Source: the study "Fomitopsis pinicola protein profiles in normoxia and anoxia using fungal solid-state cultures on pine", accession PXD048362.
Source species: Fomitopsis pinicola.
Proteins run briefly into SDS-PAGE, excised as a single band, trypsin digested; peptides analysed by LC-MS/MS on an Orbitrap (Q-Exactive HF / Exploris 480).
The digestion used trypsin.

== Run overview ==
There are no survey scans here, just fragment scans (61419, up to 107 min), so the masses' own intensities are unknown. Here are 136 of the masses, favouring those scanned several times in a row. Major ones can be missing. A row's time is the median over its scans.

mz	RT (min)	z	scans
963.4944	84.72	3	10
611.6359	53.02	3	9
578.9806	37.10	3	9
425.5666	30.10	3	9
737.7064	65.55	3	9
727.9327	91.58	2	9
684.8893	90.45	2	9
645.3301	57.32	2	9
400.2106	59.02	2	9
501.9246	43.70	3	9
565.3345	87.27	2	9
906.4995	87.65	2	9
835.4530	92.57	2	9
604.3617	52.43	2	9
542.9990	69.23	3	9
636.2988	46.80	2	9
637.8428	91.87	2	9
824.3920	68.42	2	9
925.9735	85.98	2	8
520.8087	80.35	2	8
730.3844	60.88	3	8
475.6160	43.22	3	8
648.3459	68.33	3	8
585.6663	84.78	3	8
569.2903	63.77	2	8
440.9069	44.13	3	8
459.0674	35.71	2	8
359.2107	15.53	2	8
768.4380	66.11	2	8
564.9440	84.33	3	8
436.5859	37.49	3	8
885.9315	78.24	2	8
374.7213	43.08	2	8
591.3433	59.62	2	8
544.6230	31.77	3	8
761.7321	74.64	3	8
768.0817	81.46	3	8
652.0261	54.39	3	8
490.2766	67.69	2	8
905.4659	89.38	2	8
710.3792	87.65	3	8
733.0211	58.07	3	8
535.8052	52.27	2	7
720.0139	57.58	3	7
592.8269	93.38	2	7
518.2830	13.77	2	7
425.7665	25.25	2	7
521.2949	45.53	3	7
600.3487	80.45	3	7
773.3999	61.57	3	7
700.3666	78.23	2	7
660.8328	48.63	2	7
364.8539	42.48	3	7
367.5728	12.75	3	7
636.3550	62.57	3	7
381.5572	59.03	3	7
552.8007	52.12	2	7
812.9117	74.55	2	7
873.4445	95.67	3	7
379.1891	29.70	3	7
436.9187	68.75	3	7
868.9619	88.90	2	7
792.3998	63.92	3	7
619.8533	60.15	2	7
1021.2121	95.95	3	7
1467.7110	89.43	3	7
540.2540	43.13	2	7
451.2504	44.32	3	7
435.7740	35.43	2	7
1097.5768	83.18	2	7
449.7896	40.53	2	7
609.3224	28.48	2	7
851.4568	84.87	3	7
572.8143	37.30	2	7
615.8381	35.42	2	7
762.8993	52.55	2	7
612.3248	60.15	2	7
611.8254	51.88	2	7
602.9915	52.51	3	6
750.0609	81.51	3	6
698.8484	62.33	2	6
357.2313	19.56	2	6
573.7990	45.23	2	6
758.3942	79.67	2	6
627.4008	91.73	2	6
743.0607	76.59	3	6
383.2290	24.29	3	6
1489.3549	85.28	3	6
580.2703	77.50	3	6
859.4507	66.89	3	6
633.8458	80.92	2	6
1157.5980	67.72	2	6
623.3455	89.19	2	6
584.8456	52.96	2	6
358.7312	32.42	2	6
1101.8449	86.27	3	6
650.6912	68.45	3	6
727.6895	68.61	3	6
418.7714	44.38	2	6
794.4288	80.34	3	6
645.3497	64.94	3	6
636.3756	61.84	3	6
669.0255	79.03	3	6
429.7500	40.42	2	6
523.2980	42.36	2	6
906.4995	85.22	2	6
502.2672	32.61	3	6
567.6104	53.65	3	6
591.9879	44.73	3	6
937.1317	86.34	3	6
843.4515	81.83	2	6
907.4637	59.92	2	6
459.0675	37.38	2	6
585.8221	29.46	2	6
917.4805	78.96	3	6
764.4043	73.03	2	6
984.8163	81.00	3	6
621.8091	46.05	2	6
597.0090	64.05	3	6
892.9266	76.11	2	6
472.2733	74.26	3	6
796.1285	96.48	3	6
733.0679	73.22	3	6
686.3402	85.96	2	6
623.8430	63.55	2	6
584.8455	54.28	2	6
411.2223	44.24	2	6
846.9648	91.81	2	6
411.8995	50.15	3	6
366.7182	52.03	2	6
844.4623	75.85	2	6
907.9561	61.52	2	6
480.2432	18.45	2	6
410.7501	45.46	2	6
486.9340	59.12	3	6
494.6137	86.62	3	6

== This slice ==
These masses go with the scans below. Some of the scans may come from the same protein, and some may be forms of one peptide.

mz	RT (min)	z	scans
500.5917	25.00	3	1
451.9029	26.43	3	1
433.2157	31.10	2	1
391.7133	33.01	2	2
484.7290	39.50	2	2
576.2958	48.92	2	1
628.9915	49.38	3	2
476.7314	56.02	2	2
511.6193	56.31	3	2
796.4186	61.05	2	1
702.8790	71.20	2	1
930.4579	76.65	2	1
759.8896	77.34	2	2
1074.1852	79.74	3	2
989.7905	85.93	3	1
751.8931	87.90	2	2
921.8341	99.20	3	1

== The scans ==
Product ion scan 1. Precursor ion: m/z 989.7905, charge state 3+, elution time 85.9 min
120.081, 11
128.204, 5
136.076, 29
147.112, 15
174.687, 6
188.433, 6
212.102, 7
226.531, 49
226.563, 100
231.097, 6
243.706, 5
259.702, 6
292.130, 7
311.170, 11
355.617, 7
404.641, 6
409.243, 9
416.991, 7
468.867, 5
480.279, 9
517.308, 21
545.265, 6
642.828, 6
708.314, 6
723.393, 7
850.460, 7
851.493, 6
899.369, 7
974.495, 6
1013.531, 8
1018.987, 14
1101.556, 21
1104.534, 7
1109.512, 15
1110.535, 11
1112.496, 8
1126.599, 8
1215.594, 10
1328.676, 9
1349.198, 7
Annotation: y(1) +K = 147.112, y(3) +YV = 409.243, y(4) +A = 480.279, y(7) +QEL = 850.460, y(8) +Y = 1013.531, y(9) +L = 1126.599, imm(Y) = 136.076
Assignment: QAVLSETGGGDTASC(+57.02)DEYLYQELAYVK
Confidence: 60%
Other candidates: other, probability 40%
Protein: cellulase (FOMPIDRAFT_115275, S8EA11, Fomitopsis schrenkii), if the peptide is right

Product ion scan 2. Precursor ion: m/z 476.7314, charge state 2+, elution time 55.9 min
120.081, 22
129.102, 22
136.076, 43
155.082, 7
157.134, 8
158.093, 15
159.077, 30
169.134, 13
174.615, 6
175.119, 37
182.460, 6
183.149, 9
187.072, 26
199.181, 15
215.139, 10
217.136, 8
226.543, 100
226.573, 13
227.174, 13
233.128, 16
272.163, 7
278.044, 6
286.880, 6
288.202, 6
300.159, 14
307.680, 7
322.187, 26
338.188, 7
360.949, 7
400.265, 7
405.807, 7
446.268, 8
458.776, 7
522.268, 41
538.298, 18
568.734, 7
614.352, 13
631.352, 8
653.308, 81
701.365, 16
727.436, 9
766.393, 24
Annotation: y(1) +R = 175.119, y(2) +F = 322.187, y(4) +AE = 522.268, y(5) +M = 653.308, y(6) +I = 766.393, b(2) +DA = 187.072, b(3) +I = 300.159, y(1)-NH3 = 158.093, a(2) = 159.077, a(3) = 272.163, imm(F) = 120.081
Assignment: DAIMAEFR
Confidence: 95%
Protein: RNA helicase (FOMPIDRAFT_1022210, S8EJS7, Fomitopsis schrenkii)

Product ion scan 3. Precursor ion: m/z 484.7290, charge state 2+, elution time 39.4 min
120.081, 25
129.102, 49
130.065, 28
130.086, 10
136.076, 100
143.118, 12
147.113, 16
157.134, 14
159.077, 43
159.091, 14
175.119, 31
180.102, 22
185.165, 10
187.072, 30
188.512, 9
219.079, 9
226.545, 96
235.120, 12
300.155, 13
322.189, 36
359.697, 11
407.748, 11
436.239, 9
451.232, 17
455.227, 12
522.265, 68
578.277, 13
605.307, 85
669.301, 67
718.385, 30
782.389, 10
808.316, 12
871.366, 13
Relative to scan 2, this peptide measures about 16.00 Da heavier. The peaks in common include scan 2's b(2), b(3), y(1), y(2) and y(4). Moved by the same mass: scan 2's y(5) to 669.301, y(6) to 782.389.
Annotation: y(1) +R = 175.119, y(2) +F = 322.189, y(3) +E = 451.232, y(4) +A = 522.265, y(5) +M(+15.99) = 669.301, y(6) +I = 782.389, b(2) +DA = 187.072, b(3) +I = 300.155, y(5)-CH4SO = 605.307, a(2) = 159.077, imm(F) = 120.081
Assignment: DAIM(+15.99)AEFR
Confidence: 99%
Protein: RNA helicase (FOMPIDRAFT_1022210, S8EJS7, Fomitopsis schrenkii)

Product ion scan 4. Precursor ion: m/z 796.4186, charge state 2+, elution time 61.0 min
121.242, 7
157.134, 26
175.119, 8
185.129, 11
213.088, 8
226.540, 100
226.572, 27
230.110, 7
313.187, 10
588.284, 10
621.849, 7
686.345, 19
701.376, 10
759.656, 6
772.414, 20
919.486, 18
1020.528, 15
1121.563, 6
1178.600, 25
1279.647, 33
Annotation: y(1) +R = 175.119, y(6) = 701.376, y(7) +A = 772.414, y(8) +F = 919.486, y(9) +T = 1020.528, y(11) +GT = 1178.600, y(12) +T = 1279.647, b(2) +AL = 185.129, b(3) +Q = 313.187, a(2) = 157.134
Assignment: ALQTGTTFALC(+57.02)GPVR
Confidence: 99%
Protein: 40S ribosomal protein S21 (FOMPIDRAFT_1027030, S8FYR8, Fomitopsis schrenkii)

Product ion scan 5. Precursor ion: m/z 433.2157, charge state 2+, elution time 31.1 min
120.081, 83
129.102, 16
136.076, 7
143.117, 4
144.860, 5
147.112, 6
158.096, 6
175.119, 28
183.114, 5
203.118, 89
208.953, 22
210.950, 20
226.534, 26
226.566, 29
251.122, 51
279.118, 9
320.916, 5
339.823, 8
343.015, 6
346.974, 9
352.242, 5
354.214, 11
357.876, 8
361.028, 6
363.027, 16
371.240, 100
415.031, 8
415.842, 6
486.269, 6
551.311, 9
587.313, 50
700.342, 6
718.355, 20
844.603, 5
Annotation: y(1) +R = 175.119, y(3) +PV = 371.240, y(4) +D = 486.269, y(5) +T = 587.313, y(6) +M = 718.355, b(2) +FM = 279.118, y(1)-NH3 = 158.096, y(3)-NH3 = 354.214, y(6)-H2O = 700.342, a(2) = 251.122, imm(F) = 120.081
Assignment: FMTDPVR
Confidence: 99%
Protein: RNA helicase (FOMPIDRAFT_1022210, S8EJS7, Fomitopsis schrenkii)

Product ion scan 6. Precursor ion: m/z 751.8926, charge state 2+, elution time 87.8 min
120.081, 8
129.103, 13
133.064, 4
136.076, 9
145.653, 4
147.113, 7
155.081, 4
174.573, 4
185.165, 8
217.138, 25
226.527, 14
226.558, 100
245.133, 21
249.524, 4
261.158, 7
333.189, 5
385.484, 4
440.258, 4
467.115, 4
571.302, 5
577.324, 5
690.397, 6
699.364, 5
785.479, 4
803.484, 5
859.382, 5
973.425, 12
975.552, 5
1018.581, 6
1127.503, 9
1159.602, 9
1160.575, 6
Annotation: y(1) +K = 147.113, y(2) +N = 261.158, y(10) = 1159.602, b(2) +ML = 245.133, y(1)-H2O = 129.103, a(2) = 217.138
Assignment: MLVLDEADELLNK
Confidence: 90%
Protein: RNA helicase (FOMPIDRAFT_1022210, S8EJS7, Fomitopsis schrenkii)

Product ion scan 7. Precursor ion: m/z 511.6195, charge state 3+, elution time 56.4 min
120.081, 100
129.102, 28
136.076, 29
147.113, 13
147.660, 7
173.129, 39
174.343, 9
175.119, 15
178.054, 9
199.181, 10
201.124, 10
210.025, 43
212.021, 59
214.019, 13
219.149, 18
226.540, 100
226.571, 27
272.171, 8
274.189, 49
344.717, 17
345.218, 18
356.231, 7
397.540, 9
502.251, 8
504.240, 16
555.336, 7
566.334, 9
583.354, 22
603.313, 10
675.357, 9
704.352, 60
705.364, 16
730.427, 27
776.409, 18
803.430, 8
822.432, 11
Annotation: y(1) +R = 175.119, y(2) +V = 274.189, y(4) +DD = 504.240, y(5) +V = 603.313, y(6) +T = 704.352, y(7) +V = 803.430, b(4) = 356.231, b(6) +IN = 583.354, b(7) +F = 730.427, b(6)-NH3 = 566.334, imm(F) = 120.081
Assignment: KGVAINFVTVDDVR
Confidence: 99%
Protein: RNA helicase (FOMPIDRAFT_1022210, S8EJS7, Fomitopsis schrenkii)

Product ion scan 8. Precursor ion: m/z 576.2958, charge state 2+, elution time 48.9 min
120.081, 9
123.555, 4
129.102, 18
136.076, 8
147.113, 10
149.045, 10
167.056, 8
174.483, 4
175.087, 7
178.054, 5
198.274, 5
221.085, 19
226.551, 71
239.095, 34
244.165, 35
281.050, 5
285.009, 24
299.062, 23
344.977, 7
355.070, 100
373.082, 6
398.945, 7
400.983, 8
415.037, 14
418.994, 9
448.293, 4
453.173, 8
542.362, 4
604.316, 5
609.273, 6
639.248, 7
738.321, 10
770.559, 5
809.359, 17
Annotation: y(1) +K = 147.113, y(2) +P = 244.165, b(4) = 453.173, b(5) +W = 639.248, b(6) +V = 738.321, b(7) +A = 809.359, y(1)-H2O = 129.102
Assignment: (+42.01)-SAHDWVAVPK
Confidence: 99%
Protein: DUF6699 domain-containing protein (FOMPIDRAFT_1024686, S8E4U0, Fomitopsis schrenkii)

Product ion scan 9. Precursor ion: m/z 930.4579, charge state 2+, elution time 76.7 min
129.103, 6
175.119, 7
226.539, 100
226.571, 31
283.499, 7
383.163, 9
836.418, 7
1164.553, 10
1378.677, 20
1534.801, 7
Annotation: y(1) +R = 175.119, y(6) = 836.418, y(9) +NDV = 1164.553, y(11) +TL = 1378.677, b(4) = 383.163
Assignment: NPNGVTLNDVC(+57.02)TTLWR
Confidence: 90%
Protein: DUF6699 domain-containing protein (FOMPIDRAFT_1024686, S8E4U0, Fomitopsis schrenkii)

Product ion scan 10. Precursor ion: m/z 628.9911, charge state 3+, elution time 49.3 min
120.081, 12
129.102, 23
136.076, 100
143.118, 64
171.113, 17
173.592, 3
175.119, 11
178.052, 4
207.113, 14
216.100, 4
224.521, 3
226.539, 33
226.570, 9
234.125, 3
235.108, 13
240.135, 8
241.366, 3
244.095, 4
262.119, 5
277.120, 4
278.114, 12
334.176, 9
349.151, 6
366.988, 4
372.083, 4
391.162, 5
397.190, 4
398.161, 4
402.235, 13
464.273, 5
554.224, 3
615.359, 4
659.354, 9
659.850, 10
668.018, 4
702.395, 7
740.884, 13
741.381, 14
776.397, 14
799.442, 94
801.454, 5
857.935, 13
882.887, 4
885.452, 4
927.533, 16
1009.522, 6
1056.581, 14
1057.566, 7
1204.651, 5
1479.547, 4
Annotation: y(1) +R = 175.119, y(5) = 615.359, y(6) +S = 702.395, y(7) +P = 799.442, y(8) +K = 927.533, y(8)(2+) = 464.273, y(9) +E = 1056.581, y(11)(2+) +NF = 659.354, y(12)(2+) +Y = 740.884, y(13)(2+) +A = 776.397, y(14)(2+) +Y = 857.935, b(2) +GI = 171.113, b(3) +Y = 334.176, a(2) = 143.118, int. YA-CO = 207.113, int. NF-CO = 234.125, int. YA = 235.108, int. NF = 262.119, int. FE = 277.120, int. YN = 278.114, int. AYN = 349.151, int. NFE = 391.162, int. YNFE = 554.224, imm(F) = 120.081, imm(Y) = 136.076, y(11)(2+)+i = 659.850, y(12)(2+)+i = 741.381
Assignment: GIYAYNFEKPSAIQQR
Confidence: 99%
Protein: RNA helicase (FOMPIDRAFT_1022210, S8EJS7, Fomitopsis schrenkii)

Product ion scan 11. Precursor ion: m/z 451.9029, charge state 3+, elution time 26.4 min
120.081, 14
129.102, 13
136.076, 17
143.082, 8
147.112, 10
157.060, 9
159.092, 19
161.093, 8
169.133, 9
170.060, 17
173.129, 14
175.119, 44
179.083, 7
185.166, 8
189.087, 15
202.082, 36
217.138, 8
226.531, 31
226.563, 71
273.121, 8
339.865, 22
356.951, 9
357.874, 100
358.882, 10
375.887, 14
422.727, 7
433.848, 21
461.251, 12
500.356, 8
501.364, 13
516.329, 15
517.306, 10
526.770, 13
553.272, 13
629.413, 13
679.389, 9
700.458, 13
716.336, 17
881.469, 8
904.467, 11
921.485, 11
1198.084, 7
Annotation: y(1) +R = 175.119, y(4) +VNK = 516.329, y(5) +Y = 679.389, y(7) +NQ = 921.485, y(7)(2+) = 461.251, y(8)(2+) +M = 526.770, b(2) +TS = 189.087, y(7)-NH3 = 904.467, a(2) = 161.093, imm(Y) = 136.076
Assignment: TSLMNQYVNKR
Confidence: 99%
Protein: Uncharacterized protein (FOMPIDRAFT_1021900, S8EGC1, Fomitopsis schrenkii)

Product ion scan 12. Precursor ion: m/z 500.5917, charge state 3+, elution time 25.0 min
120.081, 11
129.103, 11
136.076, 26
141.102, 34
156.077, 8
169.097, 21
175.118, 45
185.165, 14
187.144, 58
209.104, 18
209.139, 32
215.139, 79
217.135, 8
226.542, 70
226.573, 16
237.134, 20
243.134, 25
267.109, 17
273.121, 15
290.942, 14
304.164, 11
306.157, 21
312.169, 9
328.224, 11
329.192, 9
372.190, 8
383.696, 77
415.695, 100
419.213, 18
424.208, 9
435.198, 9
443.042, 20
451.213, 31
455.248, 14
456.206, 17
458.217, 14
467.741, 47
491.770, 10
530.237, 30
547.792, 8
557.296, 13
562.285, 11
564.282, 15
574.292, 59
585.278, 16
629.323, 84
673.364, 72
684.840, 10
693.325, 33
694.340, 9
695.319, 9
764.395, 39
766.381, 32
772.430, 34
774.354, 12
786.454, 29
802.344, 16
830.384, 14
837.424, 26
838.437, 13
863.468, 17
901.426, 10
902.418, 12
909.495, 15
Annotation: y(1) +R = 175.118, y(3) +PG = 329.192, y(6) +SGT = 574.292, y(7) +V = 673.364, y(8) +V = 772.430, y(9) +H = 909.495, y(9)(2+) = 455.248, y(11)(2+) +GQ = 547.792, y(12)(2+) +Y = 629.323, b(2) +LE = 243.134, y(3)-NH3 = 312.169, y(13)-H2O(2+) = 684.840, a(2) = 215.139, imm(Y) = 136.076
Assignment: LEYGQHVVSGTPGR
Confidence: 99%
Protein: RNA helicase (FOMPIDRAFT_1022210, S8EJS7, Fomitopsis schrenkii)

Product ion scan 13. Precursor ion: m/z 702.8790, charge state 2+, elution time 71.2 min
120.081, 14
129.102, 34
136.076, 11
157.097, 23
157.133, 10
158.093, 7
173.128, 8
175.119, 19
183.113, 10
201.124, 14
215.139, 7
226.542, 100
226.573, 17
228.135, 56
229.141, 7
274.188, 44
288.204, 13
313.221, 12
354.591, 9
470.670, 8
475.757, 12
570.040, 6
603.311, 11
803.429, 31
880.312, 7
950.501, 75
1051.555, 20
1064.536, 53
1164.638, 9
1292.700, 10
Against scan 7, the neutral mass is about 128.09 Da lighter. The peaks in common include scan 7's y(1), y(2), y(5) and y(7). Moved by the same mass: that scan's b(4) to 228.135 (b(3) here).
Annotation: y(1) +R = 175.119, y(2) +V = 274.188, y(5) +VDD = 603.311, y(7) +VT = 803.429, y(8) +F = 950.501, y(8)(2+) = 475.757, y(9) +N = 1064.536, b(2) +GV = 157.097, b(3) +A = 228.135, y(1)-NH3 = 158.093, a(2) = 129.102, int. VT-CO = 173.128, int. VT-H2O = 183.113, int. VT = 201.124, imm(F) = 120.081
Assignment: GVAINFVTVDDVR
Confidence: 99%
Protein: RNA helicase (FOMPIDRAFT_1022210, S8EJS7, Fomitopsis schrenkii)

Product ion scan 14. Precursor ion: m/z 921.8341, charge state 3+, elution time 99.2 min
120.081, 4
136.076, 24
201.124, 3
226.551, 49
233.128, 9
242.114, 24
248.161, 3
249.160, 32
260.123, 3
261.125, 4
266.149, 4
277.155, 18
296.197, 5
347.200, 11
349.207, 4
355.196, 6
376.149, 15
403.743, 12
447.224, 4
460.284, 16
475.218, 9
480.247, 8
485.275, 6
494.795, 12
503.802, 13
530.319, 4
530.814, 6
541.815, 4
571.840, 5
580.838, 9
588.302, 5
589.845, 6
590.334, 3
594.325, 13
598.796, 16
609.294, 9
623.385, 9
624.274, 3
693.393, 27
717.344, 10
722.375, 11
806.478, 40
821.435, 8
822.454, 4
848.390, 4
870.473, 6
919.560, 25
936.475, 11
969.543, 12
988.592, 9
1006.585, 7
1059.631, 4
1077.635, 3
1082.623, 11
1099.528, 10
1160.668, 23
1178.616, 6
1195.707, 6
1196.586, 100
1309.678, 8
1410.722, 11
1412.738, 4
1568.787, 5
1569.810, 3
Annotation: y(2) +TK = 248.161, y(3) +T = 349.207, y(4) +M = 480.247, y(5) +E = 609.294, y(6) +L = 722.375, y(7) +V = 821.435, y(8) +D = 936.475, y(9) +Y = 1099.528, y(10) +P = 1196.586, y(10)(2+) = 598.796, y(11) +L = 1309.678, y(12) +T = 1410.722, y(14) +SA = 1568.787, b(2) +YL = 277.155, b(8) = 870.473, b(9) +V = 969.543, b(10) +L = 1082.623, b(11) +L = 1195.707, a(2) = 249.160, int. LS = 201.124, int. PY-CO = 233.128, int. SAT-H2O = 242.114, int. SAT = 260.123, int. PY = 261.125, int. PPA = 266.149, int. PYD = 376.149, int. PYDV = 475.218, int. PYDVL = 588.302, int. PPATQV = 594.325, int. PYDVLE = 717.344, imm(Y) = 136.076
Assignment: YLPPATQVVLLSATLPYDVLEMTTK
Confidence: 99%
Protein: RNA helicase (FOMPIDRAFT_1022210, S8EJS7, Fomitopsis schrenkii)

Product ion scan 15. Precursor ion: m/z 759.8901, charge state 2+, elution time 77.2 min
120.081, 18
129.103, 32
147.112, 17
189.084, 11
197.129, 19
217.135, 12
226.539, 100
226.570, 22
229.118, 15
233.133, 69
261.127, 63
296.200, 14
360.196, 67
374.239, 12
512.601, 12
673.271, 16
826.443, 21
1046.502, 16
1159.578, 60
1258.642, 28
Compared with scan 6, this peptide measures about 15.99 Da heavier. Recurring here: scan 6's y(1) and y(10). Moved by the same mass: that scan's b(2) to 261.127.
Annotation: y(1) +K = 147.112, y(3) +LN = 374.239, y(9) = 1046.502, y(10) +L = 1159.578, b(2) +M(+15.99)L = 261.127, b(3) +V = 360.196, b(11) = 1258.642, y(1)-H2O = 129.103, b(2)-CH4SO = 197.129, b(3)-CH4SO = 296.200, a(2) = 233.133, int. LD = 229.118
Assignment: M(+15.99)LVLDEADELLNK
Confidence: 99%
Protein: RNA helicase (FOMPIDRAFT_1022210, S8EJS7, Fomitopsis schrenkii)

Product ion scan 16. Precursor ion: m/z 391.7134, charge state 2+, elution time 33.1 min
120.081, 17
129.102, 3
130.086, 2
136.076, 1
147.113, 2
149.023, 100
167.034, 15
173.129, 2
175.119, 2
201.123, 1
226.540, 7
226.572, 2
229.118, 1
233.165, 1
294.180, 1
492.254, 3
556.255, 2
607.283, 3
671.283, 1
Annotation: nothing assigned
Assignment: unassigned

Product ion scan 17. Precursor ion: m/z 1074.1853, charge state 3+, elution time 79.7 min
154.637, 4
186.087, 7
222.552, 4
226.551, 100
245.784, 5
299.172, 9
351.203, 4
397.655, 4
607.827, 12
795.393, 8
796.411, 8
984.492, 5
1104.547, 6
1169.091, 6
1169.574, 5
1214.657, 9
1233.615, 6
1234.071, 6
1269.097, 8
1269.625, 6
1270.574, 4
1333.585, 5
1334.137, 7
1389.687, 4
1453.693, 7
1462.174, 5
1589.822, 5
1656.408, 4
Annotation: y(10) = 1214.657, y(10)(2+) = 607.827, y(13) +YPD = 1589.822, y(13)(2+) = 795.393, y(18)(2+) = 1104.547, y(19)(2+) +E = 1169.091, y(20)(2+) +E = 1233.615, y(21)(2+) +A = 1269.097, b(2) +NA = 186.087, b(3) +L = 299.172
Assignment: NALQQEAEEQLYVDYPDPIRIDQESTR
Confidence: 90%
Protein: Uncharacterized protein (FOMPIDRAFT_1021900, S8EGC1, Fomitopsis schrenkii)

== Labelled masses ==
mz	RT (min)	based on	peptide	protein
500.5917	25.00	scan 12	LEYGQHVVSGTPGR	RNA helicase (S8EJS7)
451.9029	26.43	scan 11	TSLMNQYVNKR	Uncharacterized protein (S8EGC1)
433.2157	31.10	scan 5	FMTDPVR	RNA helicase (S8EJS7)
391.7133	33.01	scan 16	unknown	-
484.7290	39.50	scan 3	DAIM(+15.99)AEFR	RNA helicase (S8EJS7)
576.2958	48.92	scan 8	(+42.01)-SAHDWVAVPK	DUF6699 domain-containing protein (S8E4U0)
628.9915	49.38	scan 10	GIYAYNFEKPSAIQQR	RNA helicase (S8EJS7)
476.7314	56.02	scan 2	DAIMAEFR	RNA helicase (S8EJS7)
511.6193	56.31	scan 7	KGVAINFVTVDDVR	RNA helicase (S8EJS7)
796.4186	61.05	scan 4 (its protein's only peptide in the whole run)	ALQTGTTFALC(+57.02)GPVR	40S ribosomal protein S21 (S8FYR8) (rests on one peptide)
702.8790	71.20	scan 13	GVAINFVTVDDVR	RNA helicase (S8EJS7)
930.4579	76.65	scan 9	NPNGVTLNDVC(+57.02)TTLWR	DUF6699 domain-containing protein (S8E4U0)
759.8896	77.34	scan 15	M(+15.99)LVLDEADELLNK	RNA helicase (S8EJS7)
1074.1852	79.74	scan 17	NALQQEAEEQLYVDYPDPIRIDQESTR	Uncharacterized protein (S8EGC1)
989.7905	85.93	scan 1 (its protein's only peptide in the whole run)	QAVLSETGGGDTASC(+57.02)DEYLYQELAYVK (uncertain)	cellulase (S8EA11), if the peptide is right (rests on one peptide)
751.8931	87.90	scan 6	MLVLDEADELLNK	RNA helicase (S8EJS7)
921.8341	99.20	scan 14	YLPPATQVVLLSATLPYDVLEMTTK	RNA helicase (S8EJS7)

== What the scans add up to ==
- Scans 2, 3, 5, 6, 7, 10, 12, 13, 14 and 15: 8 peptides of RNA helicase (FOMPIDRAFT_1022210, S8EJS7, Fomitopsis schrenkii). These scans cover residues 37-52, 138-151, 168-180, 192-223, 302-309 and 359-372 of its 396 residues.
- Scans 8 and 9: 2 peptides of DUF6699 domain-containing protein (FOMPIDRAFT_1024686, S8E4U0, Fomitopsis schrenkii). These scans cover residues 2-11 and 103-118 of its 211 residues.
- Scans 11 and 17: 2 peptides of Uncharacterized protein (FOMPIDRAFT_1021900, S8EGC1, Fomitopsis schrenkii). These scans cover residues 19-29 and 171-197 of its 203 residues.